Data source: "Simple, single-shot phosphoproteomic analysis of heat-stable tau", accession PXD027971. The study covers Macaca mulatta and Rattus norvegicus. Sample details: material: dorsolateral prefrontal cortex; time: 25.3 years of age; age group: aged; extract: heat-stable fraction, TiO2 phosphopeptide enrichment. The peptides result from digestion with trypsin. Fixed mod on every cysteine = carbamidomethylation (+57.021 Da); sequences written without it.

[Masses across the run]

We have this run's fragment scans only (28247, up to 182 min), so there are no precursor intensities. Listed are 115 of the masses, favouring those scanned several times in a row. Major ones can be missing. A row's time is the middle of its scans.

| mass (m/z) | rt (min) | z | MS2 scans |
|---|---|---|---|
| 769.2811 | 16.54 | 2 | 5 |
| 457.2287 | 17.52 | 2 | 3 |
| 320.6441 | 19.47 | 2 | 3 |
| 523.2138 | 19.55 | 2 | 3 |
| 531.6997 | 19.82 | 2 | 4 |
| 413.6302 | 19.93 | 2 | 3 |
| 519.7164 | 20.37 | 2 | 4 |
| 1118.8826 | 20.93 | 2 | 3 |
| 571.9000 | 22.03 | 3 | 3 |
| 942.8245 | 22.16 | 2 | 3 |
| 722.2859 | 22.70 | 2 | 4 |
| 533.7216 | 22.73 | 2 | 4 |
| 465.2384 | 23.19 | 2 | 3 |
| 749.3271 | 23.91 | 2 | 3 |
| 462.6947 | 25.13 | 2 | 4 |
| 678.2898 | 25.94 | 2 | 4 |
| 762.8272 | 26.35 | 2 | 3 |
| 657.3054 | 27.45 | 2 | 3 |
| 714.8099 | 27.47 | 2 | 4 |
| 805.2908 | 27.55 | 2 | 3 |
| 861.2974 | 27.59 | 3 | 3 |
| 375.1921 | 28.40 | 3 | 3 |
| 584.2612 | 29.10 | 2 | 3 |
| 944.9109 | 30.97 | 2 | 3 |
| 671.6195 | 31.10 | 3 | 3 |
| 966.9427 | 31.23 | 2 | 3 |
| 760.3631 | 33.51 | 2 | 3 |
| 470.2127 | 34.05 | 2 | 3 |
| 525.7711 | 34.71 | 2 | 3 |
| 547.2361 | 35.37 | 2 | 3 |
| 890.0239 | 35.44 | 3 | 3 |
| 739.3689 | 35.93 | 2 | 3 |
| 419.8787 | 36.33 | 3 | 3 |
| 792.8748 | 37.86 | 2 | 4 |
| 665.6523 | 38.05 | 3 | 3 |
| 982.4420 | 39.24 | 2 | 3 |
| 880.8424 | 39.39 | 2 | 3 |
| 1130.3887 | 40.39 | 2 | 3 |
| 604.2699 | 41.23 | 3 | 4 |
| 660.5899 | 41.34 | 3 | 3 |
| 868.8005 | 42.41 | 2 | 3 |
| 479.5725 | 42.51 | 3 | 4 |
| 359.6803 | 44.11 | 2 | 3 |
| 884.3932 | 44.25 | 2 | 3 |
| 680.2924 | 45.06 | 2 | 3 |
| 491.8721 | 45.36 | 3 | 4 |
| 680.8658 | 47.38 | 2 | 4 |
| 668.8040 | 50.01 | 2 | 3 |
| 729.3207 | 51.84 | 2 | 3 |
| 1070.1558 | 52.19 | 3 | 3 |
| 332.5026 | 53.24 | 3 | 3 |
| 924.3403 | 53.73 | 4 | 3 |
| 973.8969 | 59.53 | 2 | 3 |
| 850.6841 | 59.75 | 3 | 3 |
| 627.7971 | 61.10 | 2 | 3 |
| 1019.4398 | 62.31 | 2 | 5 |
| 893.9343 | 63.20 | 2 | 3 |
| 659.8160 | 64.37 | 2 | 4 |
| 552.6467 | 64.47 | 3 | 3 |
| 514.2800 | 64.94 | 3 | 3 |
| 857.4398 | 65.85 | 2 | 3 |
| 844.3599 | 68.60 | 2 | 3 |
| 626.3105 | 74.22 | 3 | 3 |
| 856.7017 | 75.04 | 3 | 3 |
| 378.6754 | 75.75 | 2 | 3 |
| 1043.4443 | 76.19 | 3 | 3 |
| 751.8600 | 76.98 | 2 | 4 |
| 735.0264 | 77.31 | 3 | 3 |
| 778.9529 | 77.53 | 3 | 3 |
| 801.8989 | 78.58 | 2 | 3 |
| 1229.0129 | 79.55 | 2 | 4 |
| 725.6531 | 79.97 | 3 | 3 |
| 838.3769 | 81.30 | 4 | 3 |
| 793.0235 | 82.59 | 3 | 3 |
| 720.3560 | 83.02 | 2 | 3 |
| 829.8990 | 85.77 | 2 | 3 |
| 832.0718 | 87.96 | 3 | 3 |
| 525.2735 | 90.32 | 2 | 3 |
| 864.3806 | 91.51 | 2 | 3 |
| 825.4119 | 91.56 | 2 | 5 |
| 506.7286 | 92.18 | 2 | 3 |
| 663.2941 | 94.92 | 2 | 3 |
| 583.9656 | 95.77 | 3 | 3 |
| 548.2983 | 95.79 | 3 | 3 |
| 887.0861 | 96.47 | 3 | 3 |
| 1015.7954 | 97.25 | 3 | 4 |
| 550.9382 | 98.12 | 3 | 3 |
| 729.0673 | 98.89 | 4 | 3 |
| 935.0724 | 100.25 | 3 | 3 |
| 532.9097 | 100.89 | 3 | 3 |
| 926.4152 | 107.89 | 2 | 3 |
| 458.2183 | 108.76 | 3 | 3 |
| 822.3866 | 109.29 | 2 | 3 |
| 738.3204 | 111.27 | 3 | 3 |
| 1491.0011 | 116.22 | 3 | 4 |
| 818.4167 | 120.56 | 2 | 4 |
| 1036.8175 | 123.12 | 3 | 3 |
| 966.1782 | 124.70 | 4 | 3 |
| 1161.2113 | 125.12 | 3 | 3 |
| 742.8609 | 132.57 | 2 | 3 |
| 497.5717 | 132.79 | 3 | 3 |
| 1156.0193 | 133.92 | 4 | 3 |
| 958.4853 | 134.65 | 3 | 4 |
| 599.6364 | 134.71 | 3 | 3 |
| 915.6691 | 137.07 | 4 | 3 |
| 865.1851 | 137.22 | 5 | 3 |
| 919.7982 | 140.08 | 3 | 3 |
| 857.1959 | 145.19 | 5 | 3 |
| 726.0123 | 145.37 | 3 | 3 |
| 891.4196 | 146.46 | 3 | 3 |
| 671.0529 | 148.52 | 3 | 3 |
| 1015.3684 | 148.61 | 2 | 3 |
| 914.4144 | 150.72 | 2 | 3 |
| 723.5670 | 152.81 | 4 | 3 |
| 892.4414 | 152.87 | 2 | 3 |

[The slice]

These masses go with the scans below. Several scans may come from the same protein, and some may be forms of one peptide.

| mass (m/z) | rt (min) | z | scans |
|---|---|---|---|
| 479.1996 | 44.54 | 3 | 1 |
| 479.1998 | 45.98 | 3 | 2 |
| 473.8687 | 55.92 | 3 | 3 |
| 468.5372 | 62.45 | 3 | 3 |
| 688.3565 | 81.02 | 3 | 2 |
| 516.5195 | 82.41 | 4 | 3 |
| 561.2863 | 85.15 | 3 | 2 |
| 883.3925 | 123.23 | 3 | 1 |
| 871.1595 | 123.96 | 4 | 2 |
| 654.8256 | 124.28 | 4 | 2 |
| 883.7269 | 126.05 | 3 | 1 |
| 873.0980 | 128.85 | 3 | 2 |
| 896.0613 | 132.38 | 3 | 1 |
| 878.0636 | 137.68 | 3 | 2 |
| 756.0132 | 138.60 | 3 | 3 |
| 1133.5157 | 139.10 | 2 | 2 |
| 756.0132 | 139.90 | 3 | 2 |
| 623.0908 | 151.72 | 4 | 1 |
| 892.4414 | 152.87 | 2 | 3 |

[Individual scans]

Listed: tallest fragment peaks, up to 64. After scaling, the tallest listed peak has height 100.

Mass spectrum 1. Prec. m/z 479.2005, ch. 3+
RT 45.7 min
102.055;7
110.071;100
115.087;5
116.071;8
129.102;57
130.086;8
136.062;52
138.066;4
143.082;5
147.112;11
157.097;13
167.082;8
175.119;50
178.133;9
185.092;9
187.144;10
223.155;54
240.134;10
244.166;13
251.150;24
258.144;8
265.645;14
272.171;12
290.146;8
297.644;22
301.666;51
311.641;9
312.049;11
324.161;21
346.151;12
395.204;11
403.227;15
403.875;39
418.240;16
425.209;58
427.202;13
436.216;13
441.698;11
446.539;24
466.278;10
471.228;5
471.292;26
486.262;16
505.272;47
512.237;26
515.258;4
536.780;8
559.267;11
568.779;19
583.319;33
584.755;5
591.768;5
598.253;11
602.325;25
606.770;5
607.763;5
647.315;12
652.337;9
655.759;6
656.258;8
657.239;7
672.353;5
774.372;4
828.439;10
Fragment ions: 102.055 imm(E); 110.071 imm(H); 175.119 y1; 223.155 a2; 251.150 b2; 311.641 b5^2; 324.161 y5^2; 346.151 b6-98^2; 403.227 y3; 427.202 y7-98^2; 446.539 p-98^3; 486.262 y4-64; 583.319 y5-64; 647.315 y5
Best candidate: HIM[+15.9949]SHS[+79.9663]PM[+15.9949]VER
Chance of being right: 99%
Not ruled out: -
Source protein: Synaptopodin (EGK_17028, G7MVM7)

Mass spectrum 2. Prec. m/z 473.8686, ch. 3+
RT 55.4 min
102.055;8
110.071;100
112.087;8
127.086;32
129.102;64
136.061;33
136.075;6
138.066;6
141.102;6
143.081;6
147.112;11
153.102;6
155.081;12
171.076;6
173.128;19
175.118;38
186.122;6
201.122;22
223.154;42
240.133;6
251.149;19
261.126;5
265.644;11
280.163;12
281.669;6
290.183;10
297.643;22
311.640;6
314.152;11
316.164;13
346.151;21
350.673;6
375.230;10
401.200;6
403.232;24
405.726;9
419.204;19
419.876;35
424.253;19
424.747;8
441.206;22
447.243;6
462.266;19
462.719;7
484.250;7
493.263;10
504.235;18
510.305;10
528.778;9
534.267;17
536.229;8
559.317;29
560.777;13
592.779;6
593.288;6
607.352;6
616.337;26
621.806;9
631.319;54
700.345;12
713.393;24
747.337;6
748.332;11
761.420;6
Against scan 1, the neutral mass is about 16.00 Da lighter. The peaks in common include that scan's b2, b5^2, y1 and y3. Shifted by that mass, divided by the ion's charge: that scan's y5 to 631.319, y5^2 to 316.164.
Fragment ions: 102.055 imm(E); 110.071 imm(H); 112.087 imm(R-17); 175.118 y1; 223.154 a2; 251.149 b2; 311.640 b5^2; 316.164 y5^2; 346.151 b6-98^2; 350.673 y6-98^2; 403.232 y3; 419.204 y7-98^2; 441.206 p-98^3; 462.719 y8-98^2; 534.267 y4; 592.779 y10-98^2; 631.319 y5; 700.345 y6-98
Best candidate: HIM[+15.9949]SHS[+79.9663]PMVER
Chance of being right: 99%
Not ruled out: -
Source protein: Synaptopodin (EGK_17028, G7MVM7)

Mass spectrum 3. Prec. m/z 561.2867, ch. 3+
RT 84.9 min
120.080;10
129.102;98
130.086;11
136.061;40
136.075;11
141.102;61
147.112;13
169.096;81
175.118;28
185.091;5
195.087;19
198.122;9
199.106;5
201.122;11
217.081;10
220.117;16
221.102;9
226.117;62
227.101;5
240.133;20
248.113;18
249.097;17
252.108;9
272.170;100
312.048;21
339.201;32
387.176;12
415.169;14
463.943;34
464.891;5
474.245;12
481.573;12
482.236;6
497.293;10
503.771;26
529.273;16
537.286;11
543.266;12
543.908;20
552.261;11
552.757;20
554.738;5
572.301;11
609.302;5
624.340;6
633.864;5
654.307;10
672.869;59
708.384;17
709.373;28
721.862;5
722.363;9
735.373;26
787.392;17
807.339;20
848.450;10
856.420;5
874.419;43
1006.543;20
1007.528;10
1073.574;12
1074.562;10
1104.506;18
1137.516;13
Fragment ions: 141.102 a2; 169.096 b2; 175.118 y1; 185.091 int PS; 198.122 int PQ-28; 201.122 int SI; 226.117 int PQ; 240.133 b3; 272.170 y2; 339.201 int PQL; 481.573 y12^3; 497.293 y4-98; 503.771 y9-98^2; 552.757 y9^2; 609.302 y10^2; 624.340 y11-98^2; 672.869 y12-98^2; 708.384 y13-98^2; 709.373 y6-98; 721.862 y12^2; 722.363 y12^2+i; 807.339 y6; 1006.543 y9-98; 1104.506 y9
Best candidate: APAPQLPSIPDRS[+79.9663]PR
Chance of being right: 99%
Not ruled out: -
Source protein: Synaptopodin (EGK_17028, G7MVM7)

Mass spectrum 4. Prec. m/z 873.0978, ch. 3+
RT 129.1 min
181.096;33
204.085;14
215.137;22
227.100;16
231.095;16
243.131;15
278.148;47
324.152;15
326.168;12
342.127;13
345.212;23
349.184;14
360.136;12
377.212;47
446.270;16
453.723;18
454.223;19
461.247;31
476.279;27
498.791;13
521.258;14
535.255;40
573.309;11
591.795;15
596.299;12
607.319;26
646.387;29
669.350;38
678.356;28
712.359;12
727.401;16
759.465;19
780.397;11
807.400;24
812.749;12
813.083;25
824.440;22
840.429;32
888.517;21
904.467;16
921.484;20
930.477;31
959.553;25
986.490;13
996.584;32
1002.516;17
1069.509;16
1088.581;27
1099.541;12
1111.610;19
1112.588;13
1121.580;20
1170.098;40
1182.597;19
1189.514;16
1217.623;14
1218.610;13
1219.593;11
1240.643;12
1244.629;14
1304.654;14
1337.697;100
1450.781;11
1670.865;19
Fragment ions: 181.096 b2-18; 278.148 b3-18; 324.152 int PEP; 342.127 int PEN[+0.9840]; 345.212 y3; 349.184 b4-18; 454.223 b5; 498.791 y9^2; 669.350 y12^2; 727.401 y6; 840.429 p-98^3; 904.467 y16^2; 996.584 y9; 1111.610 y10; 1240.643 y11; 1337.697 y12; 1450.781 y13; 1670.865 y15
Best candidate: TPPASLY[+79.9663]HGYLPEN[+0.9840]GVLRPEPTK
Chance of being right: 25%
Not ruled out: -
Source protein: Synaptopodin (EGK_17028, G7MVM7), if the peptide is right

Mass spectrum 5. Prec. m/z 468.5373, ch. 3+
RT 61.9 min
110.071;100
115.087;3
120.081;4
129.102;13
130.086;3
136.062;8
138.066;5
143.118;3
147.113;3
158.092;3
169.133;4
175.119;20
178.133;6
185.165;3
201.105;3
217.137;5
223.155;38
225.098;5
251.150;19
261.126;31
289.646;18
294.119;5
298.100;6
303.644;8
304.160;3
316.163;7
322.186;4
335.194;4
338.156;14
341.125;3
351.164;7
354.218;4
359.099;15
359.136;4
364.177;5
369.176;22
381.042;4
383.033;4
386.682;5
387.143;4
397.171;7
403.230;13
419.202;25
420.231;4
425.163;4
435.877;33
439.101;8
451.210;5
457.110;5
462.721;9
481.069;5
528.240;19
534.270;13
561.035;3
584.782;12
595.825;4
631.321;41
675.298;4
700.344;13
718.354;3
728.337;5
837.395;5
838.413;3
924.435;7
Relative to scan 2, the neutral mass is about 15.99 Da lighter. Shared peaks include scan 2's b2, y1, y3, y4, y5 and y5^2. Shifted by that mass, divided by the ion's charge: scan 2's b5^2 to 303.644.
Fragment ions: 110.071 imm(H); 158.092 y1-17; 175.119 y1; 223.155 a2; 225.098 int SH; 251.150 b2; 303.644 b5^2; 304.160 y2; 316.163 y5^2; 338.156 b6-98^2; 364.177 b3-18; 386.682 b7-98^2; 387.143 b6^2; 403.230 y3; 419.202 y7-98^2; 435.877 p-98^3; 451.210 b4-18; 462.721 y8-98^2; 528.240 y9-98^2; 534.270 y4; 584.782 y10-98^2; 631.321 y5; 675.298 b6-98; 700.344 y6-98; 837.395 y7-98; 924.435 y8-98
Best candidate: HIMSHS[+79.9663]PMVER
Chance of being right: 98%
Not ruled out: -
Source protein: Synaptopodin (EGK_17028, G7MVM7)

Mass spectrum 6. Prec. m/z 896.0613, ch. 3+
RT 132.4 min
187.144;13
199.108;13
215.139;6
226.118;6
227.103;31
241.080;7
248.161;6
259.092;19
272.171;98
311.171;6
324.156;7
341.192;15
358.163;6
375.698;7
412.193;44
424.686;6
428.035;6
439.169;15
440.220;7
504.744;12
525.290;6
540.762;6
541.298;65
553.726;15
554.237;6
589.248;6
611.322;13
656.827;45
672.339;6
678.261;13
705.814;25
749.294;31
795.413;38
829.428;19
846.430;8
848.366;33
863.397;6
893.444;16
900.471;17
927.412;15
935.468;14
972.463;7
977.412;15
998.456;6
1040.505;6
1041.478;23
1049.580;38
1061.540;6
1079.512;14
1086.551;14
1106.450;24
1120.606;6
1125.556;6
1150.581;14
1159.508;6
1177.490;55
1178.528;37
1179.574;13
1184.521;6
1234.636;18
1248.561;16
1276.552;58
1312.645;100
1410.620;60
Fragment ions: 199.108 int PE-28; 227.103 int PE; 241.080 int EE-18; 259.092 int EE; 272.171 y2; 341.192 y3-98; 358.163 int VEE; 375.698 b8-98^2; 412.193 b4-98; 424.686 b8^2; 439.169 y3; 440.220 b9-98^2; 504.744 b10-98^2; 553.726 b10^2; 589.248 b11^2; 656.827 y11-98^2; 678.261 b6; 705.814 y11^2; 749.294 b7; 829.428 y7-98; 848.366 b8; 863.397 p-98^3; 900.471 y8-98; 927.412 y7; 977.412 b9; 998.456 y8; 1079.512 b11-98; 1086.551 y9-98; 1106.450 b10; 1177.490 b11; 1184.521 y9; 1248.561 a12; 1276.552 b12; 1312.645 y11-98; 1410.620 y11
Best candidate: DRAS[+79.9663]PAAVEEAVPEWASCLKS[+79.9663]PR
Chance of being right: 99%
Not ruled out: -
Source protein: Synaptopodin (EGK_17028, G7MVM7)

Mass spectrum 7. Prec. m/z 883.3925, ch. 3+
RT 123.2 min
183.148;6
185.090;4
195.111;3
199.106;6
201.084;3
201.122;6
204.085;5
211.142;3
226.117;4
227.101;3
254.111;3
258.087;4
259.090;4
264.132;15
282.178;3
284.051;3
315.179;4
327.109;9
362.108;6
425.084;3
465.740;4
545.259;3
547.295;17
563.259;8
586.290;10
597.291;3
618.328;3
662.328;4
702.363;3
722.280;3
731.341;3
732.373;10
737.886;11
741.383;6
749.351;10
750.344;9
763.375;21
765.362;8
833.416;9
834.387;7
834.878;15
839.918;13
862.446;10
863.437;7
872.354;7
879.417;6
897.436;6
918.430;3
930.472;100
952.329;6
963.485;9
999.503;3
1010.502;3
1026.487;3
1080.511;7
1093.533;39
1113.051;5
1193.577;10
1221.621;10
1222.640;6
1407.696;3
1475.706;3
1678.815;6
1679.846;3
Fragment ions: 183.148 int LP-28; 185.090 int PS; 199.106 int PT; 201.122 int SL; 211.142 int LP; 226.117 int APG; 258.087 b2; 315.179 int WK; 327.109 b3-98; 362.108 int PS[+79.9663]P; 425.084 b3; 465.740 y9^2; 547.295 y5; 586.290 int PSSWK; 618.328 y6; 732.373 y7; 749.351 int PSSWKY; 833.416 y8; 839.918 y15^2; 872.354 b8-98; 930.472 y9; 952.329 b8-18; 1093.533 y10; 1221.621 y11; 1407.696 y12; 1678.815 y15
Best candidate: CPS[+79.9663]PTM[+15.9949]SLPSSWKYPTNAPGAFR
Chance of being right: 98%
Not ruled out: -
Source protein: Synaptopodin (EGK_17028, G7MVM7)

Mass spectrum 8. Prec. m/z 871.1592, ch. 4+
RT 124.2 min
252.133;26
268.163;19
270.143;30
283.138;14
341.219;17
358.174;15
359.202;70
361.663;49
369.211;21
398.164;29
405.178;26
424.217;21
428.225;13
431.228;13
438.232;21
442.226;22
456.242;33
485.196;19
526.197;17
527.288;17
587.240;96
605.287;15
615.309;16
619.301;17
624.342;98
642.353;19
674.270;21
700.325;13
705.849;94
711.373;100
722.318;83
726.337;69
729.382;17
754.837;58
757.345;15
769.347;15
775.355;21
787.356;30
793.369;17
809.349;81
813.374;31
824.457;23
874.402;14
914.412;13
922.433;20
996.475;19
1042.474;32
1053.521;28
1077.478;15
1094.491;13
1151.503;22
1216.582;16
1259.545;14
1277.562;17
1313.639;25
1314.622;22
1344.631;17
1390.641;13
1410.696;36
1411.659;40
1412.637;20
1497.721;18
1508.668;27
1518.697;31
Fragment ions: 252.133 int PTA-18; 268.163 int PGL; 270.143 int PTA; 283.138 int PGQ; 358.174 int PPY; 359.202 y3; 361.663 y6^2; 369.211 int PTAV; 398.164 int PGQD; 405.178 y7^2; 424.217 b5-18; 428.225 y4-98; 431.228 int PGLY; 442.226 b5; 456.242 int PTAVS; 485.196 int PGQDS; 526.197 y4; 527.288 y5-98; 587.240 int PPYGGD; 605.287 b6; 619.301 int PGLYTS; 624.342 y6-98; 705.849 y14-98^2; 711.373 y7-98; 722.318 y6; 754.837 y14^2; 775.355 b8-18; 793.369 b8; 809.349 y7; 824.457 y8-98; 874.402 y17-18^2; 922.433 y8; 1053.521 y11-98; 1151.503 y11; 1216.582 y12-98; 1259.545 b13-18; 1277.562 b13; 1313.639 y13-98; 1390.641 b14; 1410.696 y14-98; 1497.721 y15-98; 1508.668 y14; 1518.697 b15
Best candidate: SSPGLYTSPGQDSLQPTAVSPPYGGDISPVS[+79.9663]PSR
Chance of being right: 99%
Not ruled out: -
Source protein: Synaptopodin (EGK_17028, G7MVM7)

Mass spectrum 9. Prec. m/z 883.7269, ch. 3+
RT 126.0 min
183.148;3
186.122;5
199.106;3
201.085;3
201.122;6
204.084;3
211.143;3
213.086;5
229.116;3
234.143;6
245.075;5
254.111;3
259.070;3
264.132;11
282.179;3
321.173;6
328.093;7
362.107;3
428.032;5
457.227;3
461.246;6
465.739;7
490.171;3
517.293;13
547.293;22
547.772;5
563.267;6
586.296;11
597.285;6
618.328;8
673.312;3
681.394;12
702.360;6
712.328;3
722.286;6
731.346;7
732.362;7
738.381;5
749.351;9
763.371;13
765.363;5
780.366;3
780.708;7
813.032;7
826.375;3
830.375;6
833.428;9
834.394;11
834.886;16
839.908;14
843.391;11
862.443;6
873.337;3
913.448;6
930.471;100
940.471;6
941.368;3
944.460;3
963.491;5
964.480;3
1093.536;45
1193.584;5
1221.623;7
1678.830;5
Fragment ions: 183.148 int LP-28; 199.106 int PT; 211.143 int LP; 457.227 y9-17^2; 465.739 y9^2; 547.293 y5; 586.296 int PSSWK; 618.328 y6; 732.362 y7; 749.351 int PSSWKY; 833.428 y8; 839.908 y15^2; 913.448 y9-17; 930.471 y9; 1093.536 y10; 1221.623 y11; 1678.830 y15
Best candidate: CPSPTM[+15.9949]S[+79.9663]LPSSWKYPTNAPGAFR as its M+1 isotope
Chance of being right: 35%
Not ruled out: CPS[+79.9663]PTM[+15.9949]SLPSSWKYPTNAPGAFR as its M+1 isotope (30%); CPSPT[+79.9663]M[+15.9949]SLPSSWKYPTNAPGAFR as its M+1 isotope (15%)
Source protein: Synaptopodin (EGK_17028, G7MVM7), if the peptide is right

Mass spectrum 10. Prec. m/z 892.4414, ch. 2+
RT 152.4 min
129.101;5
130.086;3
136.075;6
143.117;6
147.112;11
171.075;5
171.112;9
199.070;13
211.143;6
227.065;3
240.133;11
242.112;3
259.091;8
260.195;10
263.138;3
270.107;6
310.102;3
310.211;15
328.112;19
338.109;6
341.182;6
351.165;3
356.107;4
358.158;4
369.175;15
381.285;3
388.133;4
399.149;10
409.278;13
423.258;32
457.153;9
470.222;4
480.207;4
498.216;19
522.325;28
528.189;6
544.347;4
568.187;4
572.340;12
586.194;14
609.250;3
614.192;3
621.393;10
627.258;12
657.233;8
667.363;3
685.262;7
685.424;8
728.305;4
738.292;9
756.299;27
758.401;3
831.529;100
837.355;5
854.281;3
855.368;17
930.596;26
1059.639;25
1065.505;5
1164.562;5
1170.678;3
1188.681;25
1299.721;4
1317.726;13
Fragment ions: 129.101 y1-18; 130.086 y1-17; 136.075 imm(Y); 143.117 a2; 147.112 y1; 171.112 b2; 211.143 int PL; 240.133 b3-98; 259.091 int EE; 260.195 y2; 263.138 int VY; 310.211 int VPL; 338.109 b3; 358.158 int EEV; 369.175 b4-98; 388.133 int EEE; 409.278 int VPLV; 423.258 y3; 498.216 b5-98; 522.325 y4; 572.340 int PLVVY; 621.393 y5; 627.258 b6-98; 685.424 int PLVVYL; 756.299 b7-98; 758.401 y13-98^2; 831.529 y7; 854.281 b7; 855.368 b8-98; 930.596 y8; 1059.639 y9; 1065.505 b10-98; 1164.562 b11-98; 1170.678 y10-18; 1188.681 y10; 1299.721 y11-18; 1317.726 y11
Best candidate: VAS[+79.9663]EEEEVPLVVYLK
Chance of being right: 99%
Not ruled out: -
Source protein: Synaptopodin (EGK_17028, G7MVM7)

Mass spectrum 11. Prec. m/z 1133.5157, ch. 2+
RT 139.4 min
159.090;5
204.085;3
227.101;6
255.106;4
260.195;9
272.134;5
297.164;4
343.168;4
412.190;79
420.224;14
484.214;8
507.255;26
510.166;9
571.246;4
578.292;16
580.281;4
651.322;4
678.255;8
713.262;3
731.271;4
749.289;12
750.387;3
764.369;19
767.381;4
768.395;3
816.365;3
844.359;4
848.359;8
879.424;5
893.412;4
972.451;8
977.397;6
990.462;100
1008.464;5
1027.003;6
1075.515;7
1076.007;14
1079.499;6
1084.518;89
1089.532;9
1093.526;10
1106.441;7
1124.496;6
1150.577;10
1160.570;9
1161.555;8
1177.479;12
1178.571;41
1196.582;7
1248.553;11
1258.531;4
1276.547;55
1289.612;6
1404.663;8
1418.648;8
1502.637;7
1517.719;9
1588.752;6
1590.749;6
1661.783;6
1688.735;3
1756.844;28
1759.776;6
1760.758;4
Against scan 6, this peptide measures about 420.15 Da lighter. The peaks in common include scan 6's b6, b7, b8, b9, b10, b11 and b12. Shifted by that mass: that scan's y7 to 507.255 (y4 here), y9 to 764.369 (y6 here), y11 to 990.462 (y8 here).
Fragment ions: 159.090 imm(W); 227.101 int PE; 255.106 b2-17; 260.195 y2; 272.134 b2; 343.168 b3; 412.190 b4-98; 420.224 y3; 484.214 int PEWA; 507.255 y4; 510.166 b4; 571.246 int PEWAS; 578.292 y5; 580.281 b6-98; 651.322 b7-98; 678.255 b6; 731.271 int PEWASC; 749.289 b7; 750.387 b8-98; 764.369 y6; 848.359 b8; 879.424 b9-98; 893.412 y7; 972.451 y8-18; 977.397 b9; 990.462 y8; 1008.464 b10-98; 1027.003 y19-98^2; 1079.499 b11-98; 1084.518 p-98^2; 1089.532 y9; 1106.441 b10; 1124.496 p-18^2; 1160.570 y10; 1177.479 b11; 1178.571 b12-98; 1248.553 a12; 1258.531 b12-18; 1276.547 b12; 1289.612 y11; 1404.663 b14-98; 1418.648 y12; 1502.637 b14; 1517.719 y13; 1588.752 y14; 1590.749 b15-98; 1661.783 b16-98; 1756.844 y16
Best candidate: DRAS[+79.9663]PAAVEEAVPEWASCLK
Chance of being right: 99%
Not ruled out: -
Source protein: Synaptopodin (EGK_17028, G7MVM7)

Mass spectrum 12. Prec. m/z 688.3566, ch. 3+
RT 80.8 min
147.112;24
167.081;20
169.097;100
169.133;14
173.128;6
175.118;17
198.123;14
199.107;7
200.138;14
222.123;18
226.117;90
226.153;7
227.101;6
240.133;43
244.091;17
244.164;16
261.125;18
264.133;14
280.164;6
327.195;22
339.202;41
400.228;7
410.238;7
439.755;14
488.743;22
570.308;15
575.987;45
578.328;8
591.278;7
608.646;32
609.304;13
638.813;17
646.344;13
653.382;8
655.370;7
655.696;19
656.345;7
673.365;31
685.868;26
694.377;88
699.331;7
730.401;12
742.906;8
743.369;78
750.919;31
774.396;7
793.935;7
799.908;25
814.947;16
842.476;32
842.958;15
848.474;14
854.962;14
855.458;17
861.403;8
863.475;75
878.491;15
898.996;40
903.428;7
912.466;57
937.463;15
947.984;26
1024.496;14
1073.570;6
Compared with scan 3, this peptide measures about 381.21 Da heavier. Recurring here: scan 3's b2, b3 and y1. Moved by the same mass, divided by the ion's charge: that scan's y2 to 653.382 (y5 here), y9^2 to 743.369 (y12^2 here), y10^2 to 799.908 (y13^2 here), y12^2 to 912.466 (y15^2 here), y12^3 to 608.646 (y15^3 here).
Fragment ions: 169.097 b2; 175.118 y1; 198.123 int PQ-28; 222.123 b3-18; 226.117 int PQ; 240.133 b3; 327.195 y5^2; 339.202 int PQL; 400.228 y3; 410.238 int APQL; 439.755 y7-98^2; 488.743 y7^2; 578.328 b6; 608.646 y15^3; 653.382 y5; 655.696 p-98^3; 694.377 y12-98^2; 743.369 y12^2; 750.919 y13-98^2; 799.908 y13^2; 814.947 y14-98^2; 863.475 y15-98^2; 898.996 y16-98^2; 912.466 y15^2; 947.984 y16^2
Best candidate: APAPQLPSIPDRS[+79.9663]PRPQR
Chance of being right: 99%
Not ruled out: -
Source protein: Synaptopodin (EGK_17028, G7MVM7)

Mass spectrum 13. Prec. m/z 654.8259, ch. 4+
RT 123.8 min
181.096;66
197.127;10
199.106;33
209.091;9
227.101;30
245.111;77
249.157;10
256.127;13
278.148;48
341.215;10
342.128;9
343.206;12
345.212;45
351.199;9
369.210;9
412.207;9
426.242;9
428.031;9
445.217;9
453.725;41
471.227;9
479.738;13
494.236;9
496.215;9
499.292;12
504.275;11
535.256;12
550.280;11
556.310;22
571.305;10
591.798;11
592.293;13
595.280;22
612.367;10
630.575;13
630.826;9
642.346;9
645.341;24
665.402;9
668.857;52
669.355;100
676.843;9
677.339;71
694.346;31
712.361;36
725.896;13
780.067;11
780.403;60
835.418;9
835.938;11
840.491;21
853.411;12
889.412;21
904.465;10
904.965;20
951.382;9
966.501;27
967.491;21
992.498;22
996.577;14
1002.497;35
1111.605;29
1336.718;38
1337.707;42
Fragment ions: 181.096 b2-18; 199.106 b2; 278.148 b3-18; 345.212 y3; 453.725 b9-98^2; 535.256 b10-98^2; 571.305 y5; 591.798 b11-98^2; 668.857 y12^2; 712.361 b7-98; 840.491 y7; 996.577 y9; 1336.718 y12
Best candidate: TPPAS[+79.9663]LYHGYLPENGVLRPEPTK
Chance of being right: 50%
Not ruled out: T[+79.9663]PPASLYHGYLPENGVLRPEPTK (35%)
Source protein: Synaptopodin (EGK_17028, G7MVM7)

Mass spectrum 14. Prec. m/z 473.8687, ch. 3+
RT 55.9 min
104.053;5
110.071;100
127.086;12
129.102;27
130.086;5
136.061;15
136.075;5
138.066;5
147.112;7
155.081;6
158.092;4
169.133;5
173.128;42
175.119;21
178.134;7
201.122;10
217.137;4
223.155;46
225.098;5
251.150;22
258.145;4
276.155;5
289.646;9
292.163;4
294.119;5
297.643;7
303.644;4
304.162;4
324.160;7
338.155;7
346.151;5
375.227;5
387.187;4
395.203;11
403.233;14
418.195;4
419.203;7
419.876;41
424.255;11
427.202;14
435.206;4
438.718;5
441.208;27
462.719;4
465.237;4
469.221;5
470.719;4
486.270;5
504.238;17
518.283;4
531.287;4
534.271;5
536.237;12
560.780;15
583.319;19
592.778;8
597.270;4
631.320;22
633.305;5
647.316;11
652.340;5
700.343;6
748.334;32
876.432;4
Same precursor as scan 2. A modification may sit on another residue here, which would move the fragments between the two sites. Shared peaks include scan 2's b2, y1 and y3.
Fragment ions: 104.053 imm(M); 110.071 imm(H); 158.092 y1-17; 175.119 y1; 223.155 a2; 225.098 int SH; 251.150 b2; 292.163 y5-64^2; 303.644 b5^2; 304.162 y2; 324.160 y5^2; 338.155 b6-98^2; 403.233 y3; 427.202 y7-98^2; 441.208 p-98^3; 469.221 b4; 470.719 y8-98^2; 536.237 y9-98^2; 583.319 y5-64; 592.778 y10-98^2; 647.316 y5
Best candidate: HIMSHS[+79.9663]PM[+15.9949]VER
Chance of being right: 50%
Not ruled out: HIM[+15.9949]SHS[+79.9663]PMVER (45%)
Source protein: Synaptopodin (EGK_17028, G7MVM7)

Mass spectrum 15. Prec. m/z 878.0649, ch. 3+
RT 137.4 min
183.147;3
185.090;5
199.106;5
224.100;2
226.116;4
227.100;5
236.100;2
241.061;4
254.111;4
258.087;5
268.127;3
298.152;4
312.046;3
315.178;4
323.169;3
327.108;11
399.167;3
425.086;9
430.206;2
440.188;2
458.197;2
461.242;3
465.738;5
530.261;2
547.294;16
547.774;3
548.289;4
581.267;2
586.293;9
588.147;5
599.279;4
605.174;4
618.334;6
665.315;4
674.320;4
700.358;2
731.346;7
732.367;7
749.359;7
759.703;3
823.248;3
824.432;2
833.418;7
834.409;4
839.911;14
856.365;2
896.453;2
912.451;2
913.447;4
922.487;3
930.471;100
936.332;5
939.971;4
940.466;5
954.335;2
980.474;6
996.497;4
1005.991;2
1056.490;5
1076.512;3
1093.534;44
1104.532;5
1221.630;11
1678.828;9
Against scan 7, this peptide measures about 15.98 Da lighter. The peaks in common include scan 7's y7, y8, y9, y9^2, y10, y11, y15 and y15^2.
Fragment ions: 185.090 int PS; 199.106 int PT; 226.116 int APG; 258.087 b2; 315.178 int WK; 327.108 b3-98; 425.086 b3; 458.197 int PSSW; 465.738 y9^2; 530.261 y5-17; 547.294 y5; 586.293 int PSSWK; 605.174 b5-18; 618.334 y6; 732.367 y7; 749.359 int PSSWKY; 823.248 b7-18; 833.418 y8; 839.911 y15^2; 856.365 b8-98; 896.453 y16^2; 912.451 y9-18; 913.447 y9-17; 930.471 y9; 936.332 b8-18; 939.971 y17^2; 940.466 y17^2+i; 954.335 b8; 1076.512 y10-17; 1093.534 y10; 1104.532 y20^2; 1221.630 y11; 1678.828 y15
Best candidate: CPS[+79.9663]PTMSLPSSWKYPTNAPGAFR
Chance of being right: 99%
Not ruled out: -
Source protein: Synaptopodin (EGK_17028, G7MVM7)

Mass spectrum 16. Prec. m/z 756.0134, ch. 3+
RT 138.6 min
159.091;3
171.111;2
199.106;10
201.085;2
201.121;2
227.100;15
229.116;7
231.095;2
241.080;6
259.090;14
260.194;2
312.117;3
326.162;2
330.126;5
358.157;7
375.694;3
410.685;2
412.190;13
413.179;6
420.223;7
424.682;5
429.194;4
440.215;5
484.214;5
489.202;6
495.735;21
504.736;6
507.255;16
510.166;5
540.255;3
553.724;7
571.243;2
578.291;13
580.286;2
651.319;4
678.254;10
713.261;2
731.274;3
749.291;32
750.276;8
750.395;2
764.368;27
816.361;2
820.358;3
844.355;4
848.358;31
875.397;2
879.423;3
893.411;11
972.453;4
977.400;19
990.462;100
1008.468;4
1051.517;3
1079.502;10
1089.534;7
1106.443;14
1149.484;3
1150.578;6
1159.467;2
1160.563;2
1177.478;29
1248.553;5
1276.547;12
The same neutral mass as scan 11, in a different charge state. The peaks in common include that scan's y3, y4, y5, y6, y7, y8, y9 and y10.
Fragment ions: 159.091 imm(W); 171.111 int AV; 199.106 int PE-28; 201.085 int EA; 201.121 int VE-28; 227.100 int PE; 229.116 int VE; 231.095 int EE-28; 241.080 int EE-18; 259.090 int EE; 260.194 y2; 312.117 int EEA-18; 326.162 b7-98^2; 330.126 int EEA; 358.157 int VEE; 375.694 b8-98^2; 412.190 b4-98; 413.179 int PEW; 420.223 y3; 424.682 b8^2; 429.194 int AVEE; 440.215 b9-98^2; 484.214 int PEWA; 489.202 b9^2; 495.735 y8^2; 504.736 b10-98^2; 507.255 y4; 510.166 b4; 540.255 b11-98^2; 553.724 b10^2; 571.243 int PEWAS; 578.291 y5; 651.319 b7-98; 678.254 b6; 731.274 b7-18; 749.291 b7; 764.368 y6; 820.358 a8; 848.358 b8; 875.397 y7-18; 879.423 b9-98; 893.411 y7; 972.453 y8-18; 977.400 b9; 990.462 y8; 1008.468 b10-98; 1079.502 b11-98; 1089.534 y9; 1106.443 b10; 1149.484 a11; 1159.467 b11-18; 1160.563 y10; 1177.478 b11; 1248.553 a12; 1276.547 b12
Best candidate: DRAS[+79.9663]PAAVEEAVPEWASCLK
Chance of being right: 99%
Not ruled out: -
Source protein: Synaptopodin (EGK_17028, G7MVM7)

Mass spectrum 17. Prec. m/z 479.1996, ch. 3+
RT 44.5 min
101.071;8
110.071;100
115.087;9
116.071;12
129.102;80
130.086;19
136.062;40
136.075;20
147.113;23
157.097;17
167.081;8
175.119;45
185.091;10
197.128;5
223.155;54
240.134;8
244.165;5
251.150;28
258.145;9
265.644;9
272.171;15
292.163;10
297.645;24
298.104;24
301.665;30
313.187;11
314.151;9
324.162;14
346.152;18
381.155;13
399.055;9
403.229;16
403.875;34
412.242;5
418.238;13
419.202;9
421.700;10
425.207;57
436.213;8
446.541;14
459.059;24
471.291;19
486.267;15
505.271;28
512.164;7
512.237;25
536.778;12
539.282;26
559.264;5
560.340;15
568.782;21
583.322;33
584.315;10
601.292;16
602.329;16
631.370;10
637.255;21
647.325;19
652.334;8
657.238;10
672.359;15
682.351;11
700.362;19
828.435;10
Same precursor as scan 1. Recurring here: that scan's b2, y1, y3 and y5^2.
Fragment ions: 110.071 imm(H); 175.119 y1; 223.155 a2; 251.150 b2; 292.163 y5-64^2; 324.162 y5^2; 346.152 b6-98^2; 403.229 y3; 446.541 p-98^3; 486.267 y4-64; 583.322 y5-64
Best candidate: HIM[+15.9949]SHS[+79.9663]PM[+15.9949]VER
Chance of being right: 60%
Not ruled out: HIM[+15.9949]S[+79.9663]HSPM[+15.9949]VER (30%)
Source protein: Synaptopodin (EGK_17028, G7MVM7)

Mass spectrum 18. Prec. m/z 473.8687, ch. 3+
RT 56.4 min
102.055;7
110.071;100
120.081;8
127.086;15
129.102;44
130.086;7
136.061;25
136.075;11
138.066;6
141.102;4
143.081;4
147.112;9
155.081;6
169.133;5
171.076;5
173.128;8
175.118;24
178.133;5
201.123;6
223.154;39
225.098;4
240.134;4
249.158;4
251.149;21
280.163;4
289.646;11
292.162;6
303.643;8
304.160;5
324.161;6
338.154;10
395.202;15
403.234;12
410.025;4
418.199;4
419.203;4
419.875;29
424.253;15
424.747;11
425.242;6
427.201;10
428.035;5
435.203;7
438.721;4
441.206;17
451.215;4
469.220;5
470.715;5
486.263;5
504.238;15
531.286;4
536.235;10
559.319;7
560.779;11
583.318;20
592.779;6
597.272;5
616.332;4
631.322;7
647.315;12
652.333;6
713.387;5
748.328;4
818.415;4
Relative to scan 1, the neutral mass is about 16.00 Da lighter. Shared peaks include scan 1's b2, y1, y5 and y5^2. Moved by the same mass, divided by the ion's charge: that scan's b5^2 to 303.643.
Fragment ions: 102.055 imm(E); 110.071 imm(H); 175.118 y1; 223.154 a2; 225.098 int SH; 251.149 b2; 292.162 y5-64^2; 303.643 b5^2; 304.160 y2; 324.161 y5^2; 338.154 b6-98^2; 427.201 y7-98^2; 441.206 p-98^3; 451.215 b4-18; 469.220 b4; 470.715 y8-98^2; 486.263 y4-64; 536.235 y9-98^2; 583.318 y5-64; 592.779 y10-98^2; 647.315 y5
Best candidate: HIMSHS[+79.9663]PM[+15.9949]VER
Chance of being right: 99%
Not ruled out: -
Source protein: Synaptopodin (EGK_17028, G7MVM7)

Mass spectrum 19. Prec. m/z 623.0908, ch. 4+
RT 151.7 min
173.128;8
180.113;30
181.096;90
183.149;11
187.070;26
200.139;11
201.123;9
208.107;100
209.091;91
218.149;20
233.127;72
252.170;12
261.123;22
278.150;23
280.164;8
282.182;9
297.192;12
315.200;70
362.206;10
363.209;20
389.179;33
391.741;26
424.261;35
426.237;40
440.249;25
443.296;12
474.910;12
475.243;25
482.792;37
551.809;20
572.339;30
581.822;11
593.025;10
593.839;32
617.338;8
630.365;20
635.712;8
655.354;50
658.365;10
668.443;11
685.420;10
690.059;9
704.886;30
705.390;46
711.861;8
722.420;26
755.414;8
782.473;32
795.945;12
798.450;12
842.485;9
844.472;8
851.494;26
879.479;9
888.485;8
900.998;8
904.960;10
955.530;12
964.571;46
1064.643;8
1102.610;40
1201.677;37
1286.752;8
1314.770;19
Fragment ions: 200.139 y2-18; 201.123 y2-17; 208.107 b2-18; 209.091 b2-17; 218.149 y2; 233.127 int PY-28; 261.123 int PY; 297.192 y3-18; 315.200 y3; 389.179 int PYQ; 391.741 y7^2; 426.237 y4-18; 482.792 y9-18^2; 572.339 y5; 581.822 b10-98^2; 655.354 b11-98^2; 658.365 int PYQLR; 685.420 y6; 704.886 b12-98^2; 705.390 b12-98^2+i; 755.414 int PPYQLR; 782.473 y7; 851.494 y8-18; 964.571 y9-18
Best candidate: QPPYQLRPS[+79.9663]LFVLSPIKEPAK as its M+1 isotope
Chance of being right: 45%
Not ruled out: QPPYQLRPSLFVLS[+79.9663]PIKEPAK as its M+1 isotope (35%); Q[+0.9840]PPYQLRPSLFVLS[+79.9663]PIKEPAK (5%)
Source protein: Synaptopodin (EGK_17028, G7MVM7)

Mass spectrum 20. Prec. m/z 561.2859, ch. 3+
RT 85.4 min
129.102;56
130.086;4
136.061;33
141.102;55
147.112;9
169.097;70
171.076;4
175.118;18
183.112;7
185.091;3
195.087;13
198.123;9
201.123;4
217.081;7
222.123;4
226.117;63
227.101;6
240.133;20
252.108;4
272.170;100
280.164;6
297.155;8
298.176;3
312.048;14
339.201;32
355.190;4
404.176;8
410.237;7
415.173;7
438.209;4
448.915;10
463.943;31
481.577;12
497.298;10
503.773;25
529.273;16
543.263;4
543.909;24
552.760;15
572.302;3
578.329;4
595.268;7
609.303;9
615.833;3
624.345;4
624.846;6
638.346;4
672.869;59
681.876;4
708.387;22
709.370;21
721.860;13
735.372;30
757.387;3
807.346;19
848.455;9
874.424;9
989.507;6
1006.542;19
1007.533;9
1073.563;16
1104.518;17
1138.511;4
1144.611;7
The same precursor as scan 3. The peaks in common include scan 3's y1, y2, y6, y9, y9^2, y10^2, y12^2 and y12^3.
Fragment ions: 141.102 a2; 169.097 b2; 175.118 y1; 183.112 int SI-18; 185.091 int PS; 198.123 int PQ-28; 201.123 int SI; 222.123 b3-18; 226.117 int PQ; 240.133 b3; 272.170 y2; 280.164 int LPS-18; 297.155 int APQ; 298.176 int LPS; 339.201 int PQL; 355.190 y6-98^2; 404.176 y6^2; 410.237 int APQL; 481.577 y12^3; 497.298 y4-98; 503.773 y9-98^2; 552.760 y9^2; 578.329 b6; 595.268 y4; 609.303 y10^2; 624.345 y11-98^2; 672.869 y12-98^2; 708.387 y13-98^2; 709.370 y6-98; 721.860 y12^2; 757.387 y13^2; 807.346 y6; 1006.542 y9-98; 1104.518 y9
Best candidate: APAPQLPSIPDRS[+79.9663]PR
Chance of being right: 99%
Not ruled out: -
Source protein: Synaptopodin (EGK_17028, G7MVM7)

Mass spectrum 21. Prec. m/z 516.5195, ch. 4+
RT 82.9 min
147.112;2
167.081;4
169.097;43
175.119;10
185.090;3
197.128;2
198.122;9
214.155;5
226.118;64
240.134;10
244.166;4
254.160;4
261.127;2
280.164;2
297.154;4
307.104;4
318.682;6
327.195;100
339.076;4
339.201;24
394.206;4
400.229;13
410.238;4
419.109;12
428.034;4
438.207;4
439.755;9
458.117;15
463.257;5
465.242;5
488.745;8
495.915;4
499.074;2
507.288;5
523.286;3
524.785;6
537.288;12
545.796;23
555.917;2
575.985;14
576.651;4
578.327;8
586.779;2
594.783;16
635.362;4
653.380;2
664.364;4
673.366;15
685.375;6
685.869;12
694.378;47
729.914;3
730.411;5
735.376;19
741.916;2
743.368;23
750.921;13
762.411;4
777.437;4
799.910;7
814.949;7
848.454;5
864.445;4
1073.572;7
Same neutral mass as scan 12, in a different charge state, but 2 min later. Shared peaks include scan 12's b6, y1, y3, y5, y5^2, y7^2, y12^2 and y13^2.
Fragment ions: 167.081 int PS-18; 169.097 b2; 175.119 y1; 185.090 int PS; 198.122 int PQ-28; 226.118 int PQ; 240.134 b3; 254.160 int PR; 297.154 int APQ; 318.682 y5-17^2; 327.195 y5^2; 339.201 int PQL; 394.206 int PAPQ; 400.229 y3; 410.238 int APQL; 439.755 y7-98^2; 465.242 b5; 488.745 y7^2; 495.915 y12^3; 507.288 int PAPQL; 523.286 int PQLPS; 545.796 y9-98^2; 578.327 b6; 594.783 y9^2; 653.380 y5; 694.378 y12-98^2; 743.368 y12^2; 750.921 y13-98^2; 762.411 b8; 799.910 y13^2; 814.949 y14-98^2
Best candidate: APAPQLPSIPDRS[+79.9663]PRPQR
Chance of being right: 99%
Not ruled out: -
Source protein: Synaptopodin (EGK_17028, G7MVM7)

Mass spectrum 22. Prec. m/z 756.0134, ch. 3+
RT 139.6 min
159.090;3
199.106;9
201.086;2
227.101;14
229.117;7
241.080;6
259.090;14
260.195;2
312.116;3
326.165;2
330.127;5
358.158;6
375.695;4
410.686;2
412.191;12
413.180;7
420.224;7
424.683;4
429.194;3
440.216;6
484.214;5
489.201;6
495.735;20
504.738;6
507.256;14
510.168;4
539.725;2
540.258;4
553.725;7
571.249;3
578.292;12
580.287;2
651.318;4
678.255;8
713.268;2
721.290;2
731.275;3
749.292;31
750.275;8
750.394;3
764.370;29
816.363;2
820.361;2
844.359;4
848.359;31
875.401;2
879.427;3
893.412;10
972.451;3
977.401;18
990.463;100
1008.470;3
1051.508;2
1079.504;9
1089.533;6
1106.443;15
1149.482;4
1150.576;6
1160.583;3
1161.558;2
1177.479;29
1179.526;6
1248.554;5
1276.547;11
The same precursor as scan 16. Recurring here: that scan's y3, y4, y5, y6, y7, y8, y8^2 and y9.
Fragment ions: 159.090 imm(W); 199.106 int PE-28; 201.086 int EA; 227.101 int PE; 229.117 int VE; 241.080 int EE-18; 259.090 int EE; 260.195 y2; 312.116 int EEA-18; 326.165 b7-98^2; 330.127 int EEA; 358.158 int VEE; 375.695 b8-98^2; 412.191 b4-98; 413.180 int PEW; 420.224 y3; 424.683 b8^2; 429.194 int AVEE; 440.216 b9-98^2; 484.214 int PEWA; 489.201 b9^2; 495.735 y8^2; 504.738 b10-98^2; 507.256 y4; 510.168 b4; 540.258 b11-98^2; 553.725 b10^2; 571.249 int PEWAS; 578.292 y5; 651.318 b7-98; 678.255 b6; 731.275 b7-18; 749.292 b7; 764.370 y6; 820.361 a8; 848.359 b8; 875.401 y7-18; 879.427 b9-98; 893.412 y7; 972.451 y8-18; 977.401 b9; 990.463 y8; 1008.470 b10-98; 1079.504 b11-98; 1089.533 y9; 1106.443 b10; 1149.482 a11; 1177.479 b11; 1248.554 a12; 1276.547 b12
Best candidate: DRAS[+79.9663]PAAVEEAVPEWASCLK
Chance of being right: 99%
Not ruled out: -
Source protein: Synaptopodin (EGK_17028, G7MVM7)

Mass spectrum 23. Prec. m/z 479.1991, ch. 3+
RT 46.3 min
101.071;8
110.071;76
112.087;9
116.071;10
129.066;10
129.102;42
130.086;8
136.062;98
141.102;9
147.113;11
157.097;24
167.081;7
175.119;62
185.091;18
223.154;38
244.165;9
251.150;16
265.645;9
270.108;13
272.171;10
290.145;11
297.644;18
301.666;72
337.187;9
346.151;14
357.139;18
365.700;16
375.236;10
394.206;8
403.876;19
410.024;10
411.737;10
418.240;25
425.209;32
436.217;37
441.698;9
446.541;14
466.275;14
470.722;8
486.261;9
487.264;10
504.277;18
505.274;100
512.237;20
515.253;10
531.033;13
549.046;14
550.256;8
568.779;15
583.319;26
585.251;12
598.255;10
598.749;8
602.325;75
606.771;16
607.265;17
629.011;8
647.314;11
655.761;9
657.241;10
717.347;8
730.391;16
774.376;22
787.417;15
The same precursor as scan 1. Recurring here: that scan's b2, y1 and y5.
Fragment ions: 110.071 imm(H); 112.087 imm(R-17); 175.119 y1; 223.154 a2; 251.150 b2; 346.151 b6-98^2; 446.541 p-98^3; 470.722 y8-98^2; 550.256 y4; 583.319 y5-64; 647.314 y5
Best candidate: HIM[+15.9949]SHS[+79.9663]PM[+15.9949]VER
Chance of being right: 85%
Not ruled out: HIM[+15.9949]S[+79.9663]HSPM[+15.9949]VER (10%)
Source protein: Synaptopodin (EGK_17028, G7MVM7)

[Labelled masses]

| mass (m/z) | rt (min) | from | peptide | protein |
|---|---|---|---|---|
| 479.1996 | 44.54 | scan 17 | HIM[+15.9949]SHS[+79.9663]PM[+15.9949]VER (site uncertain) | Synaptopodin (G7MVM7) |
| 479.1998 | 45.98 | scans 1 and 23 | HIM[+15.9949]SHS[+79.9663]PM[+15.9949]VER | Synaptopodin (G7MVM7) |
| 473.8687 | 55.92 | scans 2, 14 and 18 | HIM[+15.9949]SHS[+79.9663]PMVER | Synaptopodin (G7MVM7) |
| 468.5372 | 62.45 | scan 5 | HIMSHS[+79.9663]PMVER | Synaptopodin (G7MVM7) |
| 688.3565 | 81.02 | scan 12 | APAPQLPSIPDRS[+79.9663]PRPQR | Synaptopodin (G7MVM7) |
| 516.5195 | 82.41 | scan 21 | APAPQLPSIPDRS[+79.9663]PRPQR | Synaptopodin (G7MVM7) |
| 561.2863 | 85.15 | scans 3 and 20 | APAPQLPSIPDRS[+79.9663]PR | Synaptopodin (G7MVM7) |
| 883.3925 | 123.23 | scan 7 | CPS[+79.9663]PTM[+15.9949]SLPSSWKYPTNAPGAFR | Synaptopodin (G7MVM7) |
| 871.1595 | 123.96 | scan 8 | SSPGLYTSPGQDSLQPTAVSPPYGGDISPVS[+79.9663]PSR | Synaptopodin (G7MVM7) |
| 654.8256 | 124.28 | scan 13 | TPPAS[+79.9663]LYHGYLPENGVLRPEPTK (site uncertain) | Synaptopodin (G7MVM7) |
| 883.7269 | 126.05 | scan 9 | CPSPTM[+15.9949]S[+79.9663]LPSSWKYPTNAPGAFR as its M+1 isotope (only a guess) | Synaptopodin (G7MVM7), if the peptide is right |
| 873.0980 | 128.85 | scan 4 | TPPASLY[+79.9663]HGYLPEN[+0.9840]GVLRPEPTK (only a guess) | Synaptopodin (G7MVM7), if the peptide is right |
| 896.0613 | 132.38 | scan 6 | DRAS[+79.9663]PAAVEEAVPEWASCLKS[+79.9663]PR | Synaptopodin (G7MVM7) |
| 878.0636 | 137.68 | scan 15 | CPS[+79.9663]PTMSLPSSWKYPTNAPGAFR | Synaptopodin (G7MVM7) |
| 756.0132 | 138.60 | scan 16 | DRAS[+79.9663]PAAVEEAVPEWASCLK | Synaptopodin (G7MVM7) |
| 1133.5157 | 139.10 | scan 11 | DRAS[+79.9663]PAAVEEAVPEWASCLK | Synaptopodin (G7MVM7) |
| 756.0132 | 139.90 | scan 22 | DRAS[+79.9663]PAAVEEAVPEWASCLK | Synaptopodin (G7MVM7) |
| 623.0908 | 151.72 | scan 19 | QPPYQLRPS[+79.9663]LFVLSPIKEPAK as its M+1 isotope (modification uncertain) | Synaptopodin (G7MVM7) |
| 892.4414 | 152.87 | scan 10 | VAS[+79.9663]EEEEVPLVVYLK | Synaptopodin (G7MVM7) |

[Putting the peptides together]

- Scans 1, 2, 3, 5, 6, 7, 8, 10, 11, 12, 13, 14, 15, 16, 17, 18, 19, 20, 21, 22 and 23: 10 peptides of Synaptopodin (EGK_17028, G7MVM7). These scans cover residues 261-275, 513-541, 682-704, 752-774, 783-826 and 863-896 of its 929 residues. Scans 4 and 9 may belong here too.